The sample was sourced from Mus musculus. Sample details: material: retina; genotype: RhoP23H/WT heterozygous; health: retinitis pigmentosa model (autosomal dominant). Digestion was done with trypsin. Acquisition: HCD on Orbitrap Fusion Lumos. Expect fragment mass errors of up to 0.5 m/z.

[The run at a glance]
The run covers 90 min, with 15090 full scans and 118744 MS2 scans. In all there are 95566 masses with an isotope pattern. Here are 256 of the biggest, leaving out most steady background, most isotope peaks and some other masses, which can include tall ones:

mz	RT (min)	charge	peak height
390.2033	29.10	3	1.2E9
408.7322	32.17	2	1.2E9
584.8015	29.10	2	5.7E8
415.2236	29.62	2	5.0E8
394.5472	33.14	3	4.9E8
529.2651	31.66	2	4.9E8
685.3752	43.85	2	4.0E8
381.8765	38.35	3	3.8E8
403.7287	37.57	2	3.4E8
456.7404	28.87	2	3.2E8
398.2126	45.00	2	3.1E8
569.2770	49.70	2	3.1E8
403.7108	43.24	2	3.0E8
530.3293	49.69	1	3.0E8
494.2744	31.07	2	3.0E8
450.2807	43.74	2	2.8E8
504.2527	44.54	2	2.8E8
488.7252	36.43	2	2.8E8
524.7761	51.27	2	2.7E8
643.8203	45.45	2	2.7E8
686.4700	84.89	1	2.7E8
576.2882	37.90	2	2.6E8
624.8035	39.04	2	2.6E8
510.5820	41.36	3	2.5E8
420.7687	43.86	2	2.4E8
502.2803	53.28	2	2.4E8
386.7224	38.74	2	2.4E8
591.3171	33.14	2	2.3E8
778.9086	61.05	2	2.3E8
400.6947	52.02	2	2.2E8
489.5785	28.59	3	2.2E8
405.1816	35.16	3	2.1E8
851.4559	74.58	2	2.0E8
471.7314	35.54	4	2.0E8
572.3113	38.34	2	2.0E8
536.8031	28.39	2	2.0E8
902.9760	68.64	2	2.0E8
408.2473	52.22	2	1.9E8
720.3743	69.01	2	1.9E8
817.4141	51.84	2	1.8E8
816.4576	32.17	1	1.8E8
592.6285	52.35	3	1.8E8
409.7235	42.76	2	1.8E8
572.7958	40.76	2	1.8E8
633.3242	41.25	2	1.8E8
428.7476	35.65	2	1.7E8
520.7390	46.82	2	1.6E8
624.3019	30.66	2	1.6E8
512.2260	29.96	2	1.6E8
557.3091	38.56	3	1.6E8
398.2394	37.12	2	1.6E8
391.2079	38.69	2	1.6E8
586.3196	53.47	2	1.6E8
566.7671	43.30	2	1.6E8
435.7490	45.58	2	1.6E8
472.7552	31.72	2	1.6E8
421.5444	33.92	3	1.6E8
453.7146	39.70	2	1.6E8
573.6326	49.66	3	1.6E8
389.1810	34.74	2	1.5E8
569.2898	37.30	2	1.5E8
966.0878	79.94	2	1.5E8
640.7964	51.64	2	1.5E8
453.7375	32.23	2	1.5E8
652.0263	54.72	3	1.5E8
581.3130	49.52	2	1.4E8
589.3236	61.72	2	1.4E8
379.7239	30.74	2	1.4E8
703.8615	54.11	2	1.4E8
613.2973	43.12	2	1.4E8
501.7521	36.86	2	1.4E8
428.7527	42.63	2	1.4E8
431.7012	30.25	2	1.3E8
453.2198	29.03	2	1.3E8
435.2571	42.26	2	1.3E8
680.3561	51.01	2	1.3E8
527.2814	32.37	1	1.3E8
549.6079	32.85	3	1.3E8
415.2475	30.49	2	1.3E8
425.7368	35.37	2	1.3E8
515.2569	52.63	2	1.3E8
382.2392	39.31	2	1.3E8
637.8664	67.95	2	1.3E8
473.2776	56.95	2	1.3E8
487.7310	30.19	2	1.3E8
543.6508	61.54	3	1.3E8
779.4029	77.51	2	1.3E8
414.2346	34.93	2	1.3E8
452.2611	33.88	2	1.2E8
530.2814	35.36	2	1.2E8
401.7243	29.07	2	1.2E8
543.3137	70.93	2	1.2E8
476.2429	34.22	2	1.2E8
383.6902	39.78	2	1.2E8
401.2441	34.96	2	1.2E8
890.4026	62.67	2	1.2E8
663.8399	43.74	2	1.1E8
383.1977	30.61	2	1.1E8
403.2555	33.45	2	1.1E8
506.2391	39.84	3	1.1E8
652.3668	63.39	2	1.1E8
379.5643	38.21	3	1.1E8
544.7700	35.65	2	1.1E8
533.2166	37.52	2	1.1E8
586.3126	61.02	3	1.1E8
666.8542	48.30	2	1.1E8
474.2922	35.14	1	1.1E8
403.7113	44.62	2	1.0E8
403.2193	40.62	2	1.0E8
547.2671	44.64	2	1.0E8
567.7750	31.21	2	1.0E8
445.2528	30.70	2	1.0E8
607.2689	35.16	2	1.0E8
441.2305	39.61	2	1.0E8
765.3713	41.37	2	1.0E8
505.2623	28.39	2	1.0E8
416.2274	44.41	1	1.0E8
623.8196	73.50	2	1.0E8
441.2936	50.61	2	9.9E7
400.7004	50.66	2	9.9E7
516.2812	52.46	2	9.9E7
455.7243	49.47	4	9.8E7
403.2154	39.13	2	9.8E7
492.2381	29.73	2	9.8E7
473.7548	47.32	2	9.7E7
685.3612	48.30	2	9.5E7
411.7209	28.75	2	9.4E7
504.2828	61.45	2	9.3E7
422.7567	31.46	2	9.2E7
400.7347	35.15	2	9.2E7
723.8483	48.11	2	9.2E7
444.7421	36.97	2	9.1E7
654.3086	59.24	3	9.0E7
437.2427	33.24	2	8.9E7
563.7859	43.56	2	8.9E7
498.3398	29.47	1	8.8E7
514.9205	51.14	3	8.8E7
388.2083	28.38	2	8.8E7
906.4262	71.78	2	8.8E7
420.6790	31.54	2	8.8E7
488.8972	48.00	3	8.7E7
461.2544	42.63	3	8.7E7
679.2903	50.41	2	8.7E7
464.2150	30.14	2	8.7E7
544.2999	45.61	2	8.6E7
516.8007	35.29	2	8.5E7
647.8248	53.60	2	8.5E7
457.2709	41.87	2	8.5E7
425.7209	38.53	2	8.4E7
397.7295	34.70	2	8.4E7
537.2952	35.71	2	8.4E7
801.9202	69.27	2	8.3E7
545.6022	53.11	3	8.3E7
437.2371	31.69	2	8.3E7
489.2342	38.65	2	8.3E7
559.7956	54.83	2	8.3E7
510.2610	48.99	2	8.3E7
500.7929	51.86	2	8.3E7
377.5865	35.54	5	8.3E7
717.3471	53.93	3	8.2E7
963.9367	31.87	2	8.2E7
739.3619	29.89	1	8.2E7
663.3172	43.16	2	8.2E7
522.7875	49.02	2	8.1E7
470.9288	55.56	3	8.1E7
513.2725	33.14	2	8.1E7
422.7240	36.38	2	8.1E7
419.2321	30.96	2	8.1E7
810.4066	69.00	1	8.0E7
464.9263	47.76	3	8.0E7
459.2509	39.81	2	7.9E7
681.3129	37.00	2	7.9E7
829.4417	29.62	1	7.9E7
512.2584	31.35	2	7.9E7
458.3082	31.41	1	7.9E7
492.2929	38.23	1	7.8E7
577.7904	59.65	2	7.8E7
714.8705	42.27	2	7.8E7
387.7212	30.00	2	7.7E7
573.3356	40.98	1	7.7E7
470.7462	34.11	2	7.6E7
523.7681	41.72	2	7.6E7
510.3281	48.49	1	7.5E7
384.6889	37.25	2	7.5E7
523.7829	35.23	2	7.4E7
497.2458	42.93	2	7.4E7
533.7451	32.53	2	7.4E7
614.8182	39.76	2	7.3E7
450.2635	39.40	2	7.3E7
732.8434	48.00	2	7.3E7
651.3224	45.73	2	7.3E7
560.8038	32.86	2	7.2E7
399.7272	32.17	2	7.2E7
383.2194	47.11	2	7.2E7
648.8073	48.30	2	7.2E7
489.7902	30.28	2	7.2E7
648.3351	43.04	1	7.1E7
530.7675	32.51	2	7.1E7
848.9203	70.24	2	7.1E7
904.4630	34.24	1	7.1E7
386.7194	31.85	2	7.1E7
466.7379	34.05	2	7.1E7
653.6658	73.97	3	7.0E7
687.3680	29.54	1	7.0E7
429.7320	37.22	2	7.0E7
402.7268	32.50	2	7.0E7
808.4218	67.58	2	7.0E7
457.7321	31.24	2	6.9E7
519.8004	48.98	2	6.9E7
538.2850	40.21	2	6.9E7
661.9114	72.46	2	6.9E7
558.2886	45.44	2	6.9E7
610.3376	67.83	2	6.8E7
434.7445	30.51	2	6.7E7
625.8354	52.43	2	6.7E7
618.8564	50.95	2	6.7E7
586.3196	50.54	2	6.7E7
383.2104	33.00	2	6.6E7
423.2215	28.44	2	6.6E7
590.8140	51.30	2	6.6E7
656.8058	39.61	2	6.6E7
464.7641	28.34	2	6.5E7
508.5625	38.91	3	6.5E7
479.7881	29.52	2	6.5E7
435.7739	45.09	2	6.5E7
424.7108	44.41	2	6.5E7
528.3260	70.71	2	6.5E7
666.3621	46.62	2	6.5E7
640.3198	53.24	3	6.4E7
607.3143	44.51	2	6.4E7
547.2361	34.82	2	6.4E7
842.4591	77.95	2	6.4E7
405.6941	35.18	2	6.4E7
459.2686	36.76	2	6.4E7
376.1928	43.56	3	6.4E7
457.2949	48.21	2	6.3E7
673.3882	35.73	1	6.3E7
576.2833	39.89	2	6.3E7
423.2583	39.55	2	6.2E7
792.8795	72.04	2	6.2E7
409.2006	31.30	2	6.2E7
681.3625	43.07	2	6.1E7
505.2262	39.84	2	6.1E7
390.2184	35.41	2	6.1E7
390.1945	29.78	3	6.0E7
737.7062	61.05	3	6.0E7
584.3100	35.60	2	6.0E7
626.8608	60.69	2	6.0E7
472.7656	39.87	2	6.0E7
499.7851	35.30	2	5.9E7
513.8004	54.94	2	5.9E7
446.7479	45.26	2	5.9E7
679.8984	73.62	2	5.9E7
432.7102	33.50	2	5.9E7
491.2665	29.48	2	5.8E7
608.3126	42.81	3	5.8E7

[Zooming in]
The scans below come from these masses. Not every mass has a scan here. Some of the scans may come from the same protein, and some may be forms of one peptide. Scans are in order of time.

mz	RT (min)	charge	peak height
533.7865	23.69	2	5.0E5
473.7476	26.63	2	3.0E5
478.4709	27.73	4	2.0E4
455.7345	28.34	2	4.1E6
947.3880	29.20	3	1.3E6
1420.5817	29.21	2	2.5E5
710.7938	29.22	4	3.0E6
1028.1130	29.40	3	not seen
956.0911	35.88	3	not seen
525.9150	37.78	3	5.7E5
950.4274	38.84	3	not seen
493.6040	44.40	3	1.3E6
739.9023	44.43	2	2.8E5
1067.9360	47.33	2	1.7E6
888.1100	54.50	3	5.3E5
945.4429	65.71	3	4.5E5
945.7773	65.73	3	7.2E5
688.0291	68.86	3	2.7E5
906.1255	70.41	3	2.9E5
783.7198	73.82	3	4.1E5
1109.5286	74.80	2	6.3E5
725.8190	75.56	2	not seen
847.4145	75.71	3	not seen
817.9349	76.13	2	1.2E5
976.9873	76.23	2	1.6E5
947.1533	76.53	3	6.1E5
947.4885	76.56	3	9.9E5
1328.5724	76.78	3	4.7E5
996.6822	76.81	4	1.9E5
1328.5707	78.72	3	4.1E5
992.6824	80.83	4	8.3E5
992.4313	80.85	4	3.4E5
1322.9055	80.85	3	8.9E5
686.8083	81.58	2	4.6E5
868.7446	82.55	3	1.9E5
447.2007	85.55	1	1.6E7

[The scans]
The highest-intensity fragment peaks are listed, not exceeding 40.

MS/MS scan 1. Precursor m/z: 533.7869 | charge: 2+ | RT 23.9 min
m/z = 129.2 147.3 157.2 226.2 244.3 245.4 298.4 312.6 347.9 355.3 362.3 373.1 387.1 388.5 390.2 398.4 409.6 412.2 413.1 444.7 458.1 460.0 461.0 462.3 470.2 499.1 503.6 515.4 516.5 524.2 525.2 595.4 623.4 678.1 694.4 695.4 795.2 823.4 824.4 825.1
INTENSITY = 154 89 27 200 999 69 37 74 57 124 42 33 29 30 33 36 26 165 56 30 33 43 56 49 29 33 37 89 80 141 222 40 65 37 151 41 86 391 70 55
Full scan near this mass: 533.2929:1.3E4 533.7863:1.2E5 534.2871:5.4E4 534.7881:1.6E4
Identified fragments:
ion	m/z
y2	244.3
b7	823.4
y2-H2O	226.2
b7(2+)	412.2
a1 or y1-H2O	129.2
b6	694.4
b4	524.2
y3-H2O	355.3
y1	147.3
b7 M+1	824.4
b5	623.4
b6 M+1	695.4
a5	595.4
b3	387.1
Suggested sequence: RTEHVAEPK, 0.99
Source protein: Protein MGARP (Mgarp, Q8VI64)

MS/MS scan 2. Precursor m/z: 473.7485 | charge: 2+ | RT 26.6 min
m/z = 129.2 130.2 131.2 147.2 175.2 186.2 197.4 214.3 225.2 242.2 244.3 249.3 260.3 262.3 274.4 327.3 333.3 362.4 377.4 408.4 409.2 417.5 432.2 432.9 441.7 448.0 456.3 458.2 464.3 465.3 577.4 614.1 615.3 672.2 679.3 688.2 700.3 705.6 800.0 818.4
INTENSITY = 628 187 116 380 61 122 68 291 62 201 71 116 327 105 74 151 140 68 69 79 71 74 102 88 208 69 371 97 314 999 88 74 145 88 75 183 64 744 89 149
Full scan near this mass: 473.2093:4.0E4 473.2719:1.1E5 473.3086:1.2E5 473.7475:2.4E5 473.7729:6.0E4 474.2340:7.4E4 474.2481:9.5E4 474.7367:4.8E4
Identified fragments:
ion	m/z
y6	705.6
y1-H2O	129.2
y1	147.2
p-H2O(2+)	464.3
a2	214.3
b2	242.2
y7	818.4
y3	333.3
y2	262.3
y5	577.4
y2-H2O	244.3
b2-NH3	225.2
Suggested sequence: KLQEDADK, 0.99
Source protein: Guanine nucleotide-binding protein G(t) subunit alpha-2 (Gnat2, P50149)

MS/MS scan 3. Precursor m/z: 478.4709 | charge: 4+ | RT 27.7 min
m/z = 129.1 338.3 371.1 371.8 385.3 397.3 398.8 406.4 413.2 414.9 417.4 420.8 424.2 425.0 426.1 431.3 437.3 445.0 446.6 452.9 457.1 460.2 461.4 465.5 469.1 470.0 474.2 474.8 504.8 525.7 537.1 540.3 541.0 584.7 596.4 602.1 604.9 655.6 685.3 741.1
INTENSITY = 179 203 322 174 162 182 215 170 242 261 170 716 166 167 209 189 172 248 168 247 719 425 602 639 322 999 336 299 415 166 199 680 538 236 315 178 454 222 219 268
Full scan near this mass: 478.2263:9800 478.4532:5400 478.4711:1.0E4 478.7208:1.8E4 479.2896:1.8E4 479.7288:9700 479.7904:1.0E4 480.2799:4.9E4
Identified fragments:
ion	m/z
y9(2+)	540.3
y7(2+)	461.4
y10(2+)	604.9
y8(2+)	504.8
p-H2O(4+)	474.2
y11(2+)	655.6
b7-H2O	685.3
b3(2+)	129.1
b6	602.1
Suggested sequence: KGAEESTEASSQEHQHR, 0.90
Source protein: Coiled-coil domain-containing protein R3HCC1L (R3hcc1l, Q8BJM3)

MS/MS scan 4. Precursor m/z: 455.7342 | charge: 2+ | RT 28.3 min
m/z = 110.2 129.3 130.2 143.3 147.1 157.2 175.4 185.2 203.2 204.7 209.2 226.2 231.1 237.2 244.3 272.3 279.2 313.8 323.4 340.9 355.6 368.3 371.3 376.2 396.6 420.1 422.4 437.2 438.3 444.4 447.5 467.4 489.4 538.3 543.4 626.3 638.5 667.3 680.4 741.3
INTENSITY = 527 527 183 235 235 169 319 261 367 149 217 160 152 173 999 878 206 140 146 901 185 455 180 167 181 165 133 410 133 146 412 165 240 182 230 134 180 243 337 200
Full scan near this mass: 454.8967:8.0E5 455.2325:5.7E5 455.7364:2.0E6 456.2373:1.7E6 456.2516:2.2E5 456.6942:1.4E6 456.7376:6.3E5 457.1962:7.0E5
Against scan 1, the neutral mass is about 156.11 Da lighter. Recurring here: scan 1's y1 and y2. Moved by the same mass: scan 1's b3 to 231.1 (b2 here), b4 to 368.3 (b3 here), b5 to 467.4 (b4 here), b6 to 538.3 (b5 here), b7 to 667.3 (b6 here).
Identified fragments:
ion	m/z
y2	244.3
y6(2+)	340.9
y5(2+)	272.3
Imm-H	110.2
y1-H2O	129.3
b3	368.3
a2	203.2
y6	680.4
b6	667.3
y1	147.1
y5	543.4
b5	538.3
b4	467.4
y2-H2O	226.2
b2	231.1
y4	444.4
Suggested sequence: TEHVAEPK, 0.99
Source protein: Protein MGARP (Mgarp, Q8VI64)

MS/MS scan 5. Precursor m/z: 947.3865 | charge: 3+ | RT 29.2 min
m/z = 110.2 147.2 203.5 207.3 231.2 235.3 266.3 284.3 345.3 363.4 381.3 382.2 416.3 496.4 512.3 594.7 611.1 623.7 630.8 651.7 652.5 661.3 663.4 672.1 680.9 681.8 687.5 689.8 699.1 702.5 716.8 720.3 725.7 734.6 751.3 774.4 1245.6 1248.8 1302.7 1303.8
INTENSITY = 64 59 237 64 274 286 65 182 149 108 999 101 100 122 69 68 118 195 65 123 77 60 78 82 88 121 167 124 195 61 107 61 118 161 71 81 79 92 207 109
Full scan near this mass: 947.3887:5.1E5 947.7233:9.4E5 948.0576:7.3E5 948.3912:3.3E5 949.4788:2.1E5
Identified fragments:
ion	m/z
y3	381.3
b2	231.2
y13	1302.7
y12(2+)	623.7
b17(2+)	699.1
y2	284.3
y14(2+)	687.5
b18(2+)	734.6
b3	345.3
b17-H2O(2+)	689.8
y4	496.4
b18-H2O(2+)	725.7
y13 M+1	1303.8
y3-H2O	363.4
y3 M+1	382.2
b4	416.3
y29(2+)	1248.8
y6	774.4
y12	1245.6
y24(3+)	663.4
y16(2+)	751.3
y2-H2O	266.3
Imm-H	110.2
b16-H2O(2+)	661.3
y1	147.2
Suggested sequence: TENAGDQHGGGGGGGSGAAGGGGGENYDDPHK, 0.99
Source protein: Heterogeneous nuclear ribonucleoprotein L (Hnrnpl, Q8R081)

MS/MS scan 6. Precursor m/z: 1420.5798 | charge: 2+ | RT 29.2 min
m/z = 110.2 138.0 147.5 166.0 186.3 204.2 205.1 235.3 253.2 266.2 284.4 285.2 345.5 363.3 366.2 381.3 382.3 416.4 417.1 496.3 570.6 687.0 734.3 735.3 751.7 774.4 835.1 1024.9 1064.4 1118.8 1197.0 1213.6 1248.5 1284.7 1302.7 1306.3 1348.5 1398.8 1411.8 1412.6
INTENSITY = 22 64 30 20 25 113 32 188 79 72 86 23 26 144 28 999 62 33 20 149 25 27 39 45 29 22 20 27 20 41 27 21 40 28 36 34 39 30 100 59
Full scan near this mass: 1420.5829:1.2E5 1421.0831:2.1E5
Same neutral mass as scan 5, in a different charge state and at about the same time. The peaks in common include that scan's b4, y1, y2, y3, y4, y6, y13 and y16(2+).
Identified fragments:
ion	m/z
y3	381.3
y4	496.3
y3-H2O	363.3
p-H2O(2+)	1411.8
y2	284.4
y2-H2O	266.2
y3 M+1	382.3
y13	1302.7
b4	416.4
y1	147.5
y16(2+)	751.7
y13-H2O	1284.7
b3	345.5
b6-H2O	570.6
Imm-H	110.2
y6	774.4
b12-NH3	1064.4
Suggested sequence: TENAGDQHGGGGGGGSGAAGGGGGENYDDPHK, 0.90
Source protein: Heterogeneous nuclear ribonucleoprotein L (Hnrnpl, Q8R081)

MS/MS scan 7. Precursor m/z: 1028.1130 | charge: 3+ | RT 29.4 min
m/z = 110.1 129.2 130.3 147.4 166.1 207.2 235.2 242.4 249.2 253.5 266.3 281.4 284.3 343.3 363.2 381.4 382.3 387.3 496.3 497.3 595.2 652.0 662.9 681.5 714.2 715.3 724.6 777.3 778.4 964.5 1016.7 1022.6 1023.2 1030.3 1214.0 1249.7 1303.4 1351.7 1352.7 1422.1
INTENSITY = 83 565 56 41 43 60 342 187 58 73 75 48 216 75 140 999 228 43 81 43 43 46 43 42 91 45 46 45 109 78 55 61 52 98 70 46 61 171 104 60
Identified fragments:
ion	m/z
y3	381.4
y1-H2O	129.2
y3 M+1	382.3
y2	284.3
b2	242.4
b31(2+) or a15	1351.7
y3-H2O	363.2
Imm-H	110.1
y4	496.3
y2-H2O	266.3
b3	343.3
y13	1303.4
y1	147.4
Suggested sequence: LKTENAGDQHGGGGGGGSGAAGGGGGEN[Deamidated]YDDPHK, 0.35 / LKTENAGDQHGGGGGGGSGAAGGGGGENYDDPHK as its M+1 isotope, 0.25 / LKTEN[Deamidated]AGDQHGGGGGGGSGAAGGGGGENYDDPHK, 0.10 / LKTENAGDQ[Deamidated]HGGGGGGGSGAAGGGGGENYDDPHK, 0.05
Source protein: Heterogeneous nuclear ribonucleoprotein L (Hnrnpl, Q8R081), if the peptide is right

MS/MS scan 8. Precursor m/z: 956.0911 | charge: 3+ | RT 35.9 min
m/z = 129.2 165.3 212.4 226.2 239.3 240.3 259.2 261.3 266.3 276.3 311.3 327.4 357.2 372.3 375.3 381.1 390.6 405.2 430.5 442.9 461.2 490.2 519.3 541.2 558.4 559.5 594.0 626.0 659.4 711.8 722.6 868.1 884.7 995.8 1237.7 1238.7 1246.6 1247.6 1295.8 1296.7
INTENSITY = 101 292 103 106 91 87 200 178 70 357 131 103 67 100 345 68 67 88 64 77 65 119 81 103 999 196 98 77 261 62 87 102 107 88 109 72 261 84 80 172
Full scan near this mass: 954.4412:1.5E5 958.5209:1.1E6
Identified fragments:
ion	m/z
y5	558.4
b2	276.3
b3	375.3
y6	659.4
b2-NH3	259.2
y5 M+1	559.5
y2	261.3
b4	490.2
y8	884.7
y1-H2O	129.2
y3-H2O	372.3
y17(2+)	995.8
y22(2+)	1295.8
y8(2+)	442.9
b3-H2O	357.2
y4	461.2
Suggested sequence: M[Oxidation]QVDQEEPHTEEQQQQPQTPAENK as its M+1 isotope, 0.35 / M[Oxidation]QVDQEEPHTEEQQQQ[Deamidated]PQTPAENK, 0.15 / M[Oxidation]QVDQEEPHTEEQQQ[Deamidated]QPQTPAENK, 0.15 / M[Oxidation]QVDQEEPHTEEQQ[Deamidated]QQPQTPAENK, 0.10
Source protein: Heat shock 70 kDa protein 4 (Hspa4, Q61316), if the peptide is right

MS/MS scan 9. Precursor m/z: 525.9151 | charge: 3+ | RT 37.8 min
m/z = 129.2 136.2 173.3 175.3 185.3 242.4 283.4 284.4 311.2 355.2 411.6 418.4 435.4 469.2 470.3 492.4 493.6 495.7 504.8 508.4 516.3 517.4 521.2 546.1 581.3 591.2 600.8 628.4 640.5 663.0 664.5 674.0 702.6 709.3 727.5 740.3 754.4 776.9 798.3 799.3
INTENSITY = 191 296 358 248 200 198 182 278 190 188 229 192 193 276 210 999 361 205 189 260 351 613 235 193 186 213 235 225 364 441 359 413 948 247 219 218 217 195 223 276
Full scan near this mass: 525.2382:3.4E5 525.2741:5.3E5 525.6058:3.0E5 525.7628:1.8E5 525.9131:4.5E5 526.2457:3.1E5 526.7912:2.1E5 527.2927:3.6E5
Identified fragments:
ion	m/z
y4	492.4
y13(2+)	702.6
y12(2+)	674.0
b2	173.3
Imm-Y	136.2
y1	175.3
y6	754.4
y5	591.2
y9(2+)	546.1
y3	435.4
y3-NH3	418.4
Suggested sequence: DGGGAQHAQYVGPYR, 0.99
Source protein: Serine/threonine-protein kinase BRSK2 (Brsk2, Q69Z98)

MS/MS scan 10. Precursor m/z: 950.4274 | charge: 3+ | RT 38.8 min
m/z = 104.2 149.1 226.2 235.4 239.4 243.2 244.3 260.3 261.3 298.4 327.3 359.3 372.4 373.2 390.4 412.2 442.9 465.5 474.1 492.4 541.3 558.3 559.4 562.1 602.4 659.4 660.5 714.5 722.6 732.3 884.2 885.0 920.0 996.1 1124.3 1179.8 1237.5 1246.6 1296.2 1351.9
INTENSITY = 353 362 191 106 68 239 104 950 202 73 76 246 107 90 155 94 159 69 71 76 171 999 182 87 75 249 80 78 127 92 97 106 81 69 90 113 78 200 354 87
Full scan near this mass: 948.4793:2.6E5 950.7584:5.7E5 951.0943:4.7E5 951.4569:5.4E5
Identified fragments:
ion	m/z
y5	558.3
b2	260.3
Imm-M	104.2
y6	659.4
b3	359.3
b2-NH3 or y2-H2O	243.2
y5 M+1	559.4
y5-NH3	541.3
y8(2+)	442.9
y3	390.4
y20-H2O(2+)	1179.8
y3-H2O	372.4
y3-NH3	373.2
y6 M+1	660.5
b6-NH3	714.5
b5	602.4
b4	474.1
Suggested sequence: MQVDQEEPHTEEQQQQPQTPAENK, 0.90
Source protein: Heat shock 70 kDa protein 4 (Hspa4, Q61316)

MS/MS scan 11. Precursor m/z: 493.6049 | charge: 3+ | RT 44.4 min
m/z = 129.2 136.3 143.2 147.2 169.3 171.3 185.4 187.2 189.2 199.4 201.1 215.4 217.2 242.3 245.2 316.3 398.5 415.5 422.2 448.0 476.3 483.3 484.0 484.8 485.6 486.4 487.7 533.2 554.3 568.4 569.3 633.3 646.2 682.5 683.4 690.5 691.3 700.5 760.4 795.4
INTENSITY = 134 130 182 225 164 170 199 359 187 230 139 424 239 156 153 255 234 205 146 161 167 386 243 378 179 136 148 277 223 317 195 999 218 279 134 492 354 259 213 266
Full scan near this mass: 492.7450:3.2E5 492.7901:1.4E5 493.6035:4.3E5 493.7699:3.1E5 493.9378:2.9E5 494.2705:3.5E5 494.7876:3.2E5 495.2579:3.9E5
Identified fragments:
ion	m/z
y12(2+)	633.3
y13(2+)	690.5
b2	215.4
y4	483.3
a2	187.2
y11(2+)	568.4
y6	682.5
y10(2+)	533.2
y7	795.4
a3	316.3
y7(2+)	398.5
y1	147.2
y5	554.3
y8(2+)	448.0
y4(2+)	242.3
p-H2O(3+)	487.7
y2-NH3	201.1
y1-H2O	129.2
y6 M+1	683.4
Suggested sequence: VDEAVAVLQAHQAK, 0.99
Source protein: Polyadenylate-binding protein 1 (Pabpc1, P29341)

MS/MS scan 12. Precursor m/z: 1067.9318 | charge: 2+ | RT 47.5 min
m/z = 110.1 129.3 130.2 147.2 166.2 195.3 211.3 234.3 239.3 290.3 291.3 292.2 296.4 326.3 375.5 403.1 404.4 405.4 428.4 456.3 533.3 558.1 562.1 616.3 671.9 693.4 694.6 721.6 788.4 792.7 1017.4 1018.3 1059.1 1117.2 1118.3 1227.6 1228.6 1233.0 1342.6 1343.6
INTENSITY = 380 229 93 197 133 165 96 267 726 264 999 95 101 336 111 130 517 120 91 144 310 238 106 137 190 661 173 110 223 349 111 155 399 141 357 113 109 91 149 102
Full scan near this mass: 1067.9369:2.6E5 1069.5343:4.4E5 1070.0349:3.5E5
Identified fragments:
ion	m/z
y3	291.3
b2	239.3
y6	693.4
y4	404.4
p-H2O(2+)	1059.1
y7	792.7
y5	533.3
y2	234.3
y1-H2O	129.3
b7	788.4
y1	147.2
y6 M+1	694.6
b9	1018.3
b4	456.3
b5	616.3
y4 M+1	405.4
b3	296.4
a2	211.3
a4	428.4
Suggested sequence: HTGC[Carbamidomethyl]C[Carbamidomethyl]GDN[Deamidated]DPIDVC[Carbamidomethyl]EIGSK, 0.55 / HTGC[Carbamidomethyl]C[Carbamidomethyl]GDNDPIDVC[Carbamidomethyl]EIGSK as its M+1 isotope, 0.40
Deamidation and a 13C precursor both add about 1 Da.
Source protein: Inorganic pyrophosphatase (Ppa1, Q9D819)

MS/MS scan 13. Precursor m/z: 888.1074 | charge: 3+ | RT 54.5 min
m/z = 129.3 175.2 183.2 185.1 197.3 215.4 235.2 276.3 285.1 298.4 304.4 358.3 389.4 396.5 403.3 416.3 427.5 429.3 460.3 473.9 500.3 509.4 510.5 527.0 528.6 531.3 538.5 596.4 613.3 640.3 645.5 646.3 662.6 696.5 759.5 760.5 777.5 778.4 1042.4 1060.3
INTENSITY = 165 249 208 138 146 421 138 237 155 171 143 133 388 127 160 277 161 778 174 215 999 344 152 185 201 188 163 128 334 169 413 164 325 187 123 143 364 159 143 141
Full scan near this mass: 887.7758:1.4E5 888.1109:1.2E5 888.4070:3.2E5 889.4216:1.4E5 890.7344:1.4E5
Identified fragments:
ion	m/z
a2	215.4
y5	645.5
b7(2+)	389.4
b7	777.5
b5-H2O	509.4
y7(2+)	416.3
y1	175.2
y8(2+)	473.9
y4	531.3
y12(2+)	696.5
b6	640.3
y9(2+)	538.5
y3	403.3
b7 M+1	778.4
b5-H2O M+1	510.5
y2	304.4
y6	760.5
b7-H2O	759.5
Suggested sequence: EIGNLLHPSVPISNDEDADNKVER as its M+1 isotope, 0.75 / EIGNLLHPSVPISN[Deamidated]DEDADNKVER, 0.10 / EIGNLLHPSVPISNDEDADN[Deamidated]KVER, 0.05
Source protein: Serine--tRNA ligase, cytoplasmic (Sars1, P26638)

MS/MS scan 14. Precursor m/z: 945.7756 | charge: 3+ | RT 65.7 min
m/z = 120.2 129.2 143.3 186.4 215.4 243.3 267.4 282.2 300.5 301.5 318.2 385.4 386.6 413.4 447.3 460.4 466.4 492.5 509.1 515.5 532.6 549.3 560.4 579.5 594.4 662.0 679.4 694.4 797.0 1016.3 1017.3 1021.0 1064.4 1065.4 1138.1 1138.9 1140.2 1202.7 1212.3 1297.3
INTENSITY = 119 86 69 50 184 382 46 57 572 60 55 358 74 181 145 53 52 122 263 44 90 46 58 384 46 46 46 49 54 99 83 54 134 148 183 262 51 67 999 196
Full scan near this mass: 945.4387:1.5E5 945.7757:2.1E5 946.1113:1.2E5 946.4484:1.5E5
Identified fragments:
ion	m/z
b3	300.5
y5	579.5
b2	243.3
a4	385.4
y9(2+)	509.1
a2 or y2-NH3	215.4
y20(2+)	1138.1
b4	413.4
y19(2+)	1064.4
y4	492.5
Imm-F	120.2
a5	532.6
y21-H2O(2+)	1202.7
b5	560.4
b3-H2O	282.2
y18(2+)	1021.0
y8(2+)	460.4
y6	694.4
Suggested sequence: LEGIFFSC[Carbamidomethyl]STEFNTGKPPQDSPYGR as its M+1 isotope, 0.85
Source protein: Phytanoyl-CoA hydroxylase-interacting protein-like (Phyhipl, Q8BGT8)

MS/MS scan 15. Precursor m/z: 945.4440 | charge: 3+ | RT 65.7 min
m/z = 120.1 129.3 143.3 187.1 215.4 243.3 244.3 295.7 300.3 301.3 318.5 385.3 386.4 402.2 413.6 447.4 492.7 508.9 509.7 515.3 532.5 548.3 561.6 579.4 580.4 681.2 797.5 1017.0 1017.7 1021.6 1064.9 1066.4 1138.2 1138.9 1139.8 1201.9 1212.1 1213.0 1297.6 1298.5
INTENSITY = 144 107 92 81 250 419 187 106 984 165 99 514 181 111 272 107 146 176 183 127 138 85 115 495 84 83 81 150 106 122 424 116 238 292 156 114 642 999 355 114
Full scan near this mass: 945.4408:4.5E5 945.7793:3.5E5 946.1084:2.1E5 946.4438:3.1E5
Identified fragments:
ion	m/z
b3	300.3
y5	579.4
y19(2+)	1064.9
b2	243.3
b4	413.6
a2 or y2-NH3	215.4
y20(2+)	1138.2
y9(2+)	508.9
y4	492.7
Imm-F	120.1
a5	532.5
y5-H2O	561.6
y11	1201.9
y5 M+1	580.4
Suggested sequence: LEGIFFSC[Carbamidomethyl]STEFNTGKPPQDSPYGR, 0.90
Source protein: Phytanoyl-CoA hydroxylase-interacting protein-like (Phyhipl, Q8BGT8)

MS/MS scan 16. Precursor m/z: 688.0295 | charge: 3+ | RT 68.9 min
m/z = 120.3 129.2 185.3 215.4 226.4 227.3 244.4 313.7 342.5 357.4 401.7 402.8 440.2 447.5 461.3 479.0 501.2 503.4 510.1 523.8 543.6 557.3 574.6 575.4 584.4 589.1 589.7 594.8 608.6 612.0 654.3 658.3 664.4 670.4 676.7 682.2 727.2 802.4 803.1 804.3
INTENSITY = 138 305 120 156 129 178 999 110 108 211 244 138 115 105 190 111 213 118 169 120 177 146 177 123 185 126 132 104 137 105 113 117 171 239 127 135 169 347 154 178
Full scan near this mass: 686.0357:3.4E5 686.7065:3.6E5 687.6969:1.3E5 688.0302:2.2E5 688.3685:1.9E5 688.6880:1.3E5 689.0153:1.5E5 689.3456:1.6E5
Identified fragments:
ion	m/z
y2	244.4
y1-H2O	129.2
y3	357.4
y5	584.4
b7	804.3
b9(2+)	510.1
Imm-F	120.3
b6-NH3	658.3
Suggested sequence: KFLDGNELTLADC[Carbamidomethyl]NLLPK as its M+1 isotope, 0.55
Source protein: Chloride intracellular channel protein 1 (Clic1, Q9Z1Q5), if the peptide is right

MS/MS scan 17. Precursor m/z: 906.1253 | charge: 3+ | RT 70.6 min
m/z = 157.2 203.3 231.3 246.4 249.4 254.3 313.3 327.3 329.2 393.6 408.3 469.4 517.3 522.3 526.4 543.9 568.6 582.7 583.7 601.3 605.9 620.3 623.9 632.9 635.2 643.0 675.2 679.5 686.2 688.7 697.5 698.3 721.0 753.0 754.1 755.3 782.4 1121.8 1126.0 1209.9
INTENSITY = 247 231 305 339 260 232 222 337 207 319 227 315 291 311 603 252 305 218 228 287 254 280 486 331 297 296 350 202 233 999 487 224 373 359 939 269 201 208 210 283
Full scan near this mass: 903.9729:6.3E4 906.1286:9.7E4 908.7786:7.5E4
Identified fragments:
ion	m/z
b14-H2O(2+)	688.7
b15(2+)	754.1
b14(2+)	697.5
b13-H2O(2+)	623.9
y2	246.4
b13(2+)	632.9
y3	393.6
y4	522.3
y5	635.2
b5-H2O	517.3
y11	1209.9
b2	254.3
b12(2+)	582.7
Suggested sequence: RPPPSSVNTGGITEIMAEGGELEFVK as its M+1 isotope, 0.60 / RPPPSSVN[Deamidated]TGGITEIMAEGGELEFVK, 0.20
Deamidation and a 13C precursor both add about 1 Da.
Source protein: RNA N(6)-adenosine-methyltransferase METTL16 (Mettl16, Q9CQG2)

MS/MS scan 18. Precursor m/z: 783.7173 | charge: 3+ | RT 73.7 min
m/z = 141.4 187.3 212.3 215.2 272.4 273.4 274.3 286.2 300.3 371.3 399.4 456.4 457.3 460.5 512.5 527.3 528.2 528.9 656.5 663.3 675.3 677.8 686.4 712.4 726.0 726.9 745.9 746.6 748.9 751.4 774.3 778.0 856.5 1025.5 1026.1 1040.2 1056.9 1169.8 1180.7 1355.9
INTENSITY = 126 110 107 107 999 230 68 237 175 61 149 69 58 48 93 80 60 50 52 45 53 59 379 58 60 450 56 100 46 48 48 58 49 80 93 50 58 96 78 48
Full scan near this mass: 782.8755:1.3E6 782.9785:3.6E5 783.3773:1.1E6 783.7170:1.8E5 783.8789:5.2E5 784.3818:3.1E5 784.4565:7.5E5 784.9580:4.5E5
Identified fragments: no assignments
Suggested sequence: unidentified

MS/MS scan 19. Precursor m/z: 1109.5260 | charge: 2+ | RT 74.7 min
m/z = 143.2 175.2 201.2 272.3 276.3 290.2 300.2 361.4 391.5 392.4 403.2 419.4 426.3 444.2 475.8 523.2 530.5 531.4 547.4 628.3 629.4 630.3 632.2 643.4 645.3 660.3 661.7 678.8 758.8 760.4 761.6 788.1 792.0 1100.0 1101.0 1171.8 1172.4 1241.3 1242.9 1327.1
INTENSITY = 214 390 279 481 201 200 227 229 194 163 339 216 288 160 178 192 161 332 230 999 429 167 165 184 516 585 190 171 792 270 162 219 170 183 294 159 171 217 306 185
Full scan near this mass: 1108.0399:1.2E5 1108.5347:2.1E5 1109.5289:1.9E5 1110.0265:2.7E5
Identified fragments:
ion	m/z
y6	758.8
b6	660.3
y5	645.3
b3	272.3
y1	175.2
y3	403.2
y4	531.4
y10	1242.9
b5	547.4
b4	419.4
b2	143.2
y2	290.2
b6-NH3	643.4
b5-NH3	530.5
y9	1171.8
Suggested sequence: AAEFQLNDSASYYLNQLDR, 0.99
Source protein: Guanine nucleotide-binding protein G(t) subunit alpha-2 (Gnat2, P50149)

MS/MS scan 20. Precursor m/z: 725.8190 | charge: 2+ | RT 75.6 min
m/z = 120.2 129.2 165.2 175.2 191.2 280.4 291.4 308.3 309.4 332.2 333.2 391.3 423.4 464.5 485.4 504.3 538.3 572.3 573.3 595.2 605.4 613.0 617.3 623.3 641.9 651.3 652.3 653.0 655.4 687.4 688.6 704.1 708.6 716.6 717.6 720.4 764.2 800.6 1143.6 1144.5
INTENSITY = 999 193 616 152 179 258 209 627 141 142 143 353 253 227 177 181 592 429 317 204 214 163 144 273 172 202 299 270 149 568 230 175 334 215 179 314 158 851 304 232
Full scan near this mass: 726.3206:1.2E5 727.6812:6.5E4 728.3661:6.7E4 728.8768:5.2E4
Identified fragments:
ion	m/z
y6	800.6
b2	308.3
b4	538.3
y5	687.4
y4	572.3
y9	1143.6
y10(2+)	652.3
y9 M+1	1144.5
b5	651.3
y3	485.4
y1	175.2
Suggested sequence: FC[Carbamidomethyl]DDILDSYFR, 0.99
Source protein: Metaxin (Mtx3, D3YTP3)

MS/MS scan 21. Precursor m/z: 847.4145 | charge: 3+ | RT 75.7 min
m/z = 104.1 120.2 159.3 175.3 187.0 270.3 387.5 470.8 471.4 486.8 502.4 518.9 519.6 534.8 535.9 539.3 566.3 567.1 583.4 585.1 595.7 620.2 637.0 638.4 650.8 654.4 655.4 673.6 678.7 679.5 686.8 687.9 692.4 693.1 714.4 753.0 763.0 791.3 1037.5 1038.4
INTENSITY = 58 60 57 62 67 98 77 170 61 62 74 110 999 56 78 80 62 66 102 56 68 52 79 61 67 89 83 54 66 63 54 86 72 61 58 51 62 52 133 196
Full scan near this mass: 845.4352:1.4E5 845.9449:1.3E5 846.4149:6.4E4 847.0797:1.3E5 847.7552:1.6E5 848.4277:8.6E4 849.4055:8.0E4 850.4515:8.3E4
Identified fragments:
ion	m/z
y9(2+)	519.6
y8(2+) or b9(2+)	470.8
y9	1037.5
y5-H2O	583.4
y2-H2O	270.3
y3	387.5
y4	502.4
y1	175.3
b5	566.3
y6	714.4
Suggested sequence: [Gln->pyro-Glu]-QLNNLADSTEEGTM[Oxidation]PPELVDVIR, 0.90
Source protein: Guanine nucleotide-binding protein G(t) subunit alpha-2 (Gnat2, P50149)

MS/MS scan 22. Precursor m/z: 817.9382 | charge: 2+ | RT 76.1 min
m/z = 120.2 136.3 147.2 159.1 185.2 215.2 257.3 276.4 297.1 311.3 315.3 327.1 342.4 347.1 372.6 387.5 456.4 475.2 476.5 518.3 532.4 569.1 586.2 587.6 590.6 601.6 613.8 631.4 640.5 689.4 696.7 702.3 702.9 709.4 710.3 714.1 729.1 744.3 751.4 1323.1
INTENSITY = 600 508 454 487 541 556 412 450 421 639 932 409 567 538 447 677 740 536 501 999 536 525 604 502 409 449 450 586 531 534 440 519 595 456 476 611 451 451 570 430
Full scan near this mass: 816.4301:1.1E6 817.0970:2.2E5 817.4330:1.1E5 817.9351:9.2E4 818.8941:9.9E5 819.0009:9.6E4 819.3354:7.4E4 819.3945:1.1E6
Identified fragments:
ion	m/z
y4	518.3
b6	586.2
y5	631.4
y6	702.3
Imm-Y	136.3
y1	147.2
b3	257.3
Suggested sequence: QGADTLAYIALLEEK, 0.98
Source protein: Metaxin (Mtx3, D3YTP3)

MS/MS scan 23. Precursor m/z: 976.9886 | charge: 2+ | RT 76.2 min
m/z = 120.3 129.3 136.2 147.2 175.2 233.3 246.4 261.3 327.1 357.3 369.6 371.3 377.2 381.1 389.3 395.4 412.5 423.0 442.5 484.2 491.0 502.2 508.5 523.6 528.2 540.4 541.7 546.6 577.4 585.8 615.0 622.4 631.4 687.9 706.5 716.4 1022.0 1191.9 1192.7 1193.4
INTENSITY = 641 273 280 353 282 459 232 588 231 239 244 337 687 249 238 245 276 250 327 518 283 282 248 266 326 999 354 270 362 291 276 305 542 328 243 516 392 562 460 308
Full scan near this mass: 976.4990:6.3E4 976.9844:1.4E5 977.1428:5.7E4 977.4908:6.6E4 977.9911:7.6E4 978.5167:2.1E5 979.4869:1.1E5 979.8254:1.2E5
Identified fragments:
ion	m/z
y3	377.2
Imm-F	120.3
b2	261.3
y11	1191.9
b6-H2O	631.4
y11 M+1	1192.7
a2	233.3
y5	577.4
y1	147.2
b4	491.0
y1-H2O	129.3
y6	706.5
Suggested sequence: LFDDGTLGISLDETVTEK, 0.90
Source protein: Glycine dehydrogenase (decarboxylating), mitochondrial (Gldc, Q91W43)

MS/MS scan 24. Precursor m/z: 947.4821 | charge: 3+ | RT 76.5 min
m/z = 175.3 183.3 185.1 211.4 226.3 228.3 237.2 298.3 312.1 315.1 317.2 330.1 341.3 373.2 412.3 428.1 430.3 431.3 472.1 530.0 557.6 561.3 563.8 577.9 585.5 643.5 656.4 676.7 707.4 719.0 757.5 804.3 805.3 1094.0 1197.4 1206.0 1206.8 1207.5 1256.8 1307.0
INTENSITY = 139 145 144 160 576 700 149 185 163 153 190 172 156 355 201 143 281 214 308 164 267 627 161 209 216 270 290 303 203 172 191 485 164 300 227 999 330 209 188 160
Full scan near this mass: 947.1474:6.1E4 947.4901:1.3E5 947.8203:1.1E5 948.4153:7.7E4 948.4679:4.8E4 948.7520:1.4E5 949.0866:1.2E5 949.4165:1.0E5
Identified fragments:
ion	m/z
y21(2+)	1206.0
b2	228.3
y4	561.3
y12(3+)	472.1
y5	676.7
y19(2+)	1094.0
b4	430.3
b22(2+) or y21-H2O(2+)	1197.4
y9(2+)	577.9
y12(2+)	707.4
b4-H2O	412.3
b3-NH3	298.3
b2-NH3	211.4
b3	315.1
y1	175.3
Suggested sequence: LNSDPQFVLAQN[Deamidated]VGTTHDLLDIC[Carbamidomethyl]LR, 0.30 / LNSDPQ[Deamidated]FVLAQNVGTTHDLLDIC[Carbamidomethyl]LR, 0.30 / LNSDPQFVLAQ[Deamidated]NVGTTHDLLDIC[Carbamidomethyl]LR, 0.15 / LNSDPQFVLAQNVGTTHDLLDIC[Carbamidomethyl]LR as its M+1 isotope, 0.05
Source protein: Bleomycin hydrolase (Blmh, Q8R016)

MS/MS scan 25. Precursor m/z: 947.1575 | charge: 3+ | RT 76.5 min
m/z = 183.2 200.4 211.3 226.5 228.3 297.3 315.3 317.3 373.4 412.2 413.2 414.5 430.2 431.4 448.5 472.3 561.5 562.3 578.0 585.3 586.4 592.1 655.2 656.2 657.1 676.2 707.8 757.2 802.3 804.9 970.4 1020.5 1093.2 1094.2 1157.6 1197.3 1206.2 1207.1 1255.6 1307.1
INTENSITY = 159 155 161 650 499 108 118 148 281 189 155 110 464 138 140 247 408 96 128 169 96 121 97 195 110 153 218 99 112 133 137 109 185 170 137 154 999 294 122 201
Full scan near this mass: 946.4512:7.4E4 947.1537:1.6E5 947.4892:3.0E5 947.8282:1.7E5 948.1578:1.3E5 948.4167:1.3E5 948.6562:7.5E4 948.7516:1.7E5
Identified fragments:
ion	m/z
b2	228.3
b4	430.2
y4	561.5
y12(3+)	472.3
y12(2+)	707.8
y23(2+)	1307.1
b4-H2O	412.2
y19(2+)	1093.2
b2-NH3	211.3
y5	676.2
y3	448.5
y17(2+)	970.4
y20(2+)	1157.6
y9(2+)	578.0
y10	1255.6
b3	315.3
b7	802.3
b3-H2O	297.3
y13(2+)	757.2
y4 M+1	562.3
Suggested sequence: LNSDPQFVLAQNVGTTHDLLDIC[Carbamidomethyl]LR, 0.99
Source protein: Bleomycin hydrolase (Blmh, Q8R016)

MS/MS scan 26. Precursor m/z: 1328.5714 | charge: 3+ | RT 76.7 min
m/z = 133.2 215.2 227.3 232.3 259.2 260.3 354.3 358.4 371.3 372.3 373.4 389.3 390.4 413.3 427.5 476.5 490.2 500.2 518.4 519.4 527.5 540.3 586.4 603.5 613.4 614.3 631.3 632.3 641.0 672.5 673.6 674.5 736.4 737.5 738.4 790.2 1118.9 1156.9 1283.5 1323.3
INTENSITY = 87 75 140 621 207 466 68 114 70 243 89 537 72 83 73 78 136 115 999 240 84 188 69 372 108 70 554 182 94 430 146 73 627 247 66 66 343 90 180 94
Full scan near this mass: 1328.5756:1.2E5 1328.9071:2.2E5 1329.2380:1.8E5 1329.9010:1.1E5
Identified fragments:
ion	m/z
b4	518.4
y6	736.4
a2	232.3
b5	631.3
b3	389.3
b2	260.3
y6 M+1	737.5
b4 M+1	519.4
y4	540.3
b5 M+1	632.3
a4	490.2
b4-H2O	500.2
b5-H2O	613.4
y10(2+)	641.0
a1	133.2
b3 M+1	390.4
b3-H2O	371.3
Suggested sequence: C[Carbamidomethyl]VEELPEWNFDGSSTFQSEGSNSDMYLHPVAM[Oxidation]FR as its M+1 isotope, 0.30 / C[Carbamidomethyl]VEELPEWNFDGSSTFQSEGSN[Deamidated]SDMYLHPVAM[Oxidation]FR, 0.10 / C[Carbamidomethyl]VEELPEWNFDGSSTFQ[Deamidated]SEGSNSDMYLHPVAM[Oxidation]FR, 0.05
Source protein: Glutamine synthetase (Glul, P15105), if the peptide is right

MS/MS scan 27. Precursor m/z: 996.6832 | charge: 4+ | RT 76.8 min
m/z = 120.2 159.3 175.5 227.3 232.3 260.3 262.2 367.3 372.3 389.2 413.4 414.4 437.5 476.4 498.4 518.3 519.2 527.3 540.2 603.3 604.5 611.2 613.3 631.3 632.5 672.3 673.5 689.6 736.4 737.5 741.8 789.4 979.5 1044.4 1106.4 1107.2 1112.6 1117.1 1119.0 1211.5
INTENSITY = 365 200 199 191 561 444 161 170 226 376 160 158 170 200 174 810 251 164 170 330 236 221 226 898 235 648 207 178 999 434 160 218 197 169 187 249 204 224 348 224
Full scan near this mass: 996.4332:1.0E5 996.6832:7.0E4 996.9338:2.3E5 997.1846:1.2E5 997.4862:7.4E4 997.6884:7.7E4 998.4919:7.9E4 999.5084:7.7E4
Identified fragments:
ion	m/z
y6	736.4
b5	631.3
b4	518.3
a2	232.3
y6 M+1	737.5
b3	389.2
Imm-F	120.2
y29(3+)	1119.0
a5	603.3
b4 M+1	519.2
b5 M+1	632.5
b5-H2O	613.3
y19(2+)	1117.1
y21(2+)	1211.5
Imm-W	159.3
y17(2+)	979.5
y7(2+)	437.5
y4	540.2
y12(2+)	741.8
Suggested sequence: C[Carbamidomethyl]VEELPEWNFDGSSTFQSEGSN[Deamidated]SDMYLHPVAM[Oxidation]FR, 0.50 / C[Carbamidomethyl]VEELPEWNFDGSSTFQSEGSNSDMYLHPVAM[Oxidation]FR as its M+1 isotope, 0.25
Deamidation and a 13C precursor both add about 1 Da.
Source protein: Glutamine synthetase (Glul, P15105), if the peptide is right

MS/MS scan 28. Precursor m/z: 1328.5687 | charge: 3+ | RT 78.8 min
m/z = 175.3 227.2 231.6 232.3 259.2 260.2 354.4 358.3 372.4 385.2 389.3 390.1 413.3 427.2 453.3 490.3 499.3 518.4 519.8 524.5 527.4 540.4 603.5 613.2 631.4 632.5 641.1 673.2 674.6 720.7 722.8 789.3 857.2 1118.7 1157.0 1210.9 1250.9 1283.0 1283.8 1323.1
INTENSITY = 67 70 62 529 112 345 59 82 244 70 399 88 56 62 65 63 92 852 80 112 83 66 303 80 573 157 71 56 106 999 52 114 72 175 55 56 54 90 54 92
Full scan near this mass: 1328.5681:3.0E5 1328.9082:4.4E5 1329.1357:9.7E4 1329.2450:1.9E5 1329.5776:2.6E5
Identified fragments:
ion	m/z
y6	720.7
b4	518.4
b5	631.4
a2	232.3
b3	389.3
b2	260.2
a5	603.5
y29(3+)	1118.7
b5 M+1	632.5
y4	524.5
y23(2+)	1283.0
y10(2+)	641.1
y3(2+)	227.2
y1	175.3
y3	453.3
a4	490.3
Suggested sequence: C[Carbamidomethyl]VEELPEWNFDGSSTFQSEGSN[Deamidated]SDM[Oxidation]YLHPVAMFR, 0.30 / C[Carbamidomethyl]VEELPEWNFDGSSTFQSEGSNSDM[Oxidation]YLHPVAMFR as its M+1 isotope, 0.25 / C[Carbamidomethyl]VEELPEWNFDGSSTFQ[Deamidated]SEGSNSDM[Oxidation]YLHPVAMFR, 0.20 / C[Carbamidomethyl]VEELPEWN[Deamidated]FDGSSTFQSEGSNSDM[Oxidation]YLHPVAMFR, 0.05
Source protein: Glutamine synthetase (Glul, P15105), if the peptide is right

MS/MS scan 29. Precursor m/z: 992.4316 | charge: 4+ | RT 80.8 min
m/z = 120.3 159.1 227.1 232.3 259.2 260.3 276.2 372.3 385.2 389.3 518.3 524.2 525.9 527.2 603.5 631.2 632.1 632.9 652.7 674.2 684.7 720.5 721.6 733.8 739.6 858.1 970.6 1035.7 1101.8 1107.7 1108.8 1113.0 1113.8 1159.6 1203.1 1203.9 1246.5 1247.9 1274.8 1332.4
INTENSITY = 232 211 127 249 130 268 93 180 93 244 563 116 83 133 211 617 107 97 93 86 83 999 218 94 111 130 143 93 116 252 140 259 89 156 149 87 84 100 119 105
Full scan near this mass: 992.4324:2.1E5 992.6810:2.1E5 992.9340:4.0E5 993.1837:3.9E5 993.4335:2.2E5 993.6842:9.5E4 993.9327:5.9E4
Identified fragments:
ion	m/z
y6	720.5
b5	631.2
b4	518.3
b2	260.3
y29(3+) or b19-H2O(2+)	1113.0
a2	232.3
b3	389.3
Imm-F	120.3
y6 M+1	721.6
a5	603.5
Imm-W	159.1
y8	970.6
y3(2+)	227.1
y23(2+)	1274.8
y4	524.2
y19(3+)	739.6
b5 M+1	632.1
y24(2+)	1332.4
y22(2+)	1246.5
Suggested sequence: C[Carbamidomethyl]VEELPEWNFDGSSTFQSEGSNSDMYLHPVAMFR, 0.90
Source protein: Glutamine synthetase (Glul, P15105)

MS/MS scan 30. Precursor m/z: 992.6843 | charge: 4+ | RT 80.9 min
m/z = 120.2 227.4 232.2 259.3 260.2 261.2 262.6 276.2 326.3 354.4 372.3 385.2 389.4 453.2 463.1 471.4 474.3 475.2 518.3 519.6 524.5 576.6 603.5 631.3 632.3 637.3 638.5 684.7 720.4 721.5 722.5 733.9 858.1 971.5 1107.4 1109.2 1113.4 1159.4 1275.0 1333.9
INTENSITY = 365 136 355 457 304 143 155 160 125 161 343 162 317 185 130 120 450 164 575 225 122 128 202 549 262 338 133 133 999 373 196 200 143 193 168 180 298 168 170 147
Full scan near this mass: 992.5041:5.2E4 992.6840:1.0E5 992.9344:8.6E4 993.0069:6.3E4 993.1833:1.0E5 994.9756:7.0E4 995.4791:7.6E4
Compared with scan 29, the neutral mass is about 1.01 Da heavier. The peaks in common include that scan's b3, b4, b5, y3(2+), y4, y6 and y23(2+).
Identified fragments:
ion	m/z
y6	720.4
b4	518.3
b5	631.3
y6 M+1	721.5
Imm-F	120.2
a2	232.2
b3	389.4
y29(3+) or b19-H2O(2+)	1113.4
b5 M+1	632.3
y12(2+) or y19-H2O(3+)	733.9
y17(2+)	971.5
y3	453.2
y19(2+)	1109.2
y23(2+)	1275.0
y20(2+)	1159.4
y4(2+)	262.6
y3(2+)	227.4
y4	524.5
Suggested sequence: C[Carbamidomethyl]VEELPEWNFDGSSTFQSEGSN[Deamidated]SDMYLHPVAMFR, 0.65 / C[Carbamidomethyl]VEELPEWNFDGSSTFQSEGSNSDMYLHPVAMFR as its M+1 isotope, 0.10
Deamidation and a 13C precursor both add about 1 Da.
Source protein: Glutamine synthetase (Glul, P15105), if the peptide is right

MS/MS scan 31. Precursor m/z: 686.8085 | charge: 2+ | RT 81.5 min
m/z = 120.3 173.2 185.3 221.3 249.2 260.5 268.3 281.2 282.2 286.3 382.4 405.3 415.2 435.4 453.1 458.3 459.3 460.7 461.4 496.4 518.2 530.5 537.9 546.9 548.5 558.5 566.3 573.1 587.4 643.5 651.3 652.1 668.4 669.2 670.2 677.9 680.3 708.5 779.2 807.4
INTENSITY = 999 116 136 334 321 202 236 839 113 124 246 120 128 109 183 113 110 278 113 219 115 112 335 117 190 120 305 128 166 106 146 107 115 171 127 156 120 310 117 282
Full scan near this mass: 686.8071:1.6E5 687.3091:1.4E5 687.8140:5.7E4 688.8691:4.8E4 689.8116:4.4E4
Identified fragments:
ion	m/z
Imm-F	120.3
y2	281.2
b6	708.5
y5	566.3
b7	807.4
y3	382.4
y4	453.1
p-H2O(2+)	677.9
b5	651.3
Suggested sequence: VC[Carbamidomethyl]EDFGVIATFD, 0.99
Source protein: Glutamine synthetase (Glul, P15105)

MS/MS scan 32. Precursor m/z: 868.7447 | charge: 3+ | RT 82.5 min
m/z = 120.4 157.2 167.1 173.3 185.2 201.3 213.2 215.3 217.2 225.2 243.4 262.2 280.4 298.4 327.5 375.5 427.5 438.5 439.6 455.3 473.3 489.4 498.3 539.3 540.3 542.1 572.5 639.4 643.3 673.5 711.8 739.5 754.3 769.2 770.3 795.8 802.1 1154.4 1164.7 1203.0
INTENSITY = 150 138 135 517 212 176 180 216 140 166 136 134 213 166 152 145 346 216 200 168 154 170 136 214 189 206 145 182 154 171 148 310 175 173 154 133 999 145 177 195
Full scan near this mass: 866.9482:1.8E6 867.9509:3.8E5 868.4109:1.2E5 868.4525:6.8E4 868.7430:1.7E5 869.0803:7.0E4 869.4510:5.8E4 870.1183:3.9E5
Identified fragments: no assignments
Suggested sequence: no peptide assigned

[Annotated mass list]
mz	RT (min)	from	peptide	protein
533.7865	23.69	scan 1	RTEHVAEPK	Mgarp
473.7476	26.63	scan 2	KLQEDADK	Gnat2
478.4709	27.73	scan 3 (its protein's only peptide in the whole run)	KGAEESTEASSQEHQHR	R3hcc1l (rests on one peptide)
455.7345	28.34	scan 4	TEHVAEPK	Mgarp
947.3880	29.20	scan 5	TENAGDQHGGGGGGGSGAAGGGGGENYDDPHK	Hnrnpl
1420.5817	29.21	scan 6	TENAGDQHGGGGGGGSGAAGGGGGENYDDPHK	Hnrnpl
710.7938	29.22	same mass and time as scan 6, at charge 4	TENAGDQHGGGGGGGSGAAGGGGGENYDDPHK	Hnrnpl
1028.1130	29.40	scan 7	LKTENAGDQHGGGGGGGSGAAGGGGGEN[Deamidated]YDDPHK (only a guess)	Hnrnpl, if the peptide is right
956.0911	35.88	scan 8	M[Oxidation]QVDQEEPHTEEQQQQPQTPAENK as its M+1 isotope (only a guess)	Hspa4, if the peptide is right
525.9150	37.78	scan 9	DGGGAQHAQYVGPYR	Brsk2
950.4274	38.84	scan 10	MQVDQEEPHTEEQQQQPQTPAENK	Hspa4
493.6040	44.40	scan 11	VDEAVAVLQAHQAK	Pabpc1
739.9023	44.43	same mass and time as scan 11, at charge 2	VDEAVAVLQAHQAK	Pabpc1
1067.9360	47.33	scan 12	HTGC[Carbamidomethyl]C[Carbamidomethyl]GDN[Deamidated]DPIDVC[Carbamidomethyl]EIGSK (uncertain)	Ppa1
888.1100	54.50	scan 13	EIGNLLHPSVPISNDEDADNKVER as its M+1 isotope (modification uncertain)	Sars1
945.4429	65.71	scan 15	LEGIFFSC[Carbamidomethyl]STEFNTGKPPQDSPYGR	Phyhipl
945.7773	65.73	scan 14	LEGIFFSC[Carbamidomethyl]STEFNTGKPPQDSPYGR as its M+1 isotope	Phyhipl
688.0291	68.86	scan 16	KFLDGNELTLADC[Carbamidomethyl]NLLPK as its M+1 isotope (uncertain)	Clic1, if the peptide is right
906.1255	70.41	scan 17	RPPPSSVNTGGITEIMAEGGELEFVK as its M+1 isotope (uncertain)	Mettl16
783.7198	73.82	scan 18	unassigned	-
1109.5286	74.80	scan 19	AAEFQLNDSASYYLNQLDR	Gnat2
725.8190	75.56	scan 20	FC[Carbamidomethyl]DDILDSYFR	Mtx3
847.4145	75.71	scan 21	[Gln->pyro-Glu]-QLNNLADSTEEGTM[Oxidation]PPELVDVIR	Gnat2
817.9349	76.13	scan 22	QGADTLAYIALLEEK	Mtx3
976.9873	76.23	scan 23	LFDDGTLGISLDETVTEK	Gldc
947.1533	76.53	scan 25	LNSDPQFVLAQNVGTTHDLLDIC[Carbamidomethyl]LR	Blmh
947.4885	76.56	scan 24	LNSDPQFVLAQN[Deamidated]VGTTHDLLDIC[Carbamidomethyl]LR (modification uncertain)	Blmh
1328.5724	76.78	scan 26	C[Carbamidomethyl]VEELPEWNFDGSSTFQSEGSNSDMYLHPVAM[Oxidation]FR as its M+1 isotope (only a guess)	Glul, if the peptide is right
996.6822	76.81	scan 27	C[Carbamidomethyl]VEELPEWNFDGSSTFQSEGSN[Deamidated]SDMYLHPVAM[Oxidation]FR (uncertain)	Glul, if the peptide is right
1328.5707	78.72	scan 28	C[Carbamidomethyl]VEELPEWNFDGSSTFQSEGSN[Deamidated]SDM[Oxidation]YLHPVAMFR (only a guess)	Glul, if the peptide is right
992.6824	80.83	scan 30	C[Carbamidomethyl]VEELPEWNFDGSSTFQSEGSN[Deamidated]SDMYLHPVAMFR (uncertain)	Glul, if the peptide is right
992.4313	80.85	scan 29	C[Carbamidomethyl]VEELPEWNFDGSSTFQSEGSNSDMYLHPVAMFR	Glul
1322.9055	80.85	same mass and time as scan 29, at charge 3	C[Carbamidomethyl]VEELPEWNFDGSSTFQSEGSNSDMYLHPVAMFR	Glul
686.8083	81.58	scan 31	VC[Carbamidomethyl]EDFGVIATFD	Glul
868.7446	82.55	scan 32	unassigned	-
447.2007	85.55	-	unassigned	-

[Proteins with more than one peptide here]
- Scans 1 and 4: 2 peptides of Protein MGARP (Mgarp, Q8VI64). These scans cover residues 74-82 of its 283 residues.
- Scans 2, 19 and 21: 3 peptides of Guanine nucleotide-binding protein G(t) subunit alpha-2 (Gnat2, P50149). These scans cover residues 22-29, 106-128 and 143-161 of its 354 residues.
- Scans 20 and 22: 2 peptides of Metaxin (Mtx3, D3YTP3). These scans cover residues 88-102 and 232-242 of its 312 residues.
- Scans 29 and 31: 2 peptides of Glutamine synthetase (Glul, P15105). These scans cover residues 53-86 and 228-239 of its 373 residues. Scans 26, 27, 28 and 30 may belong here too.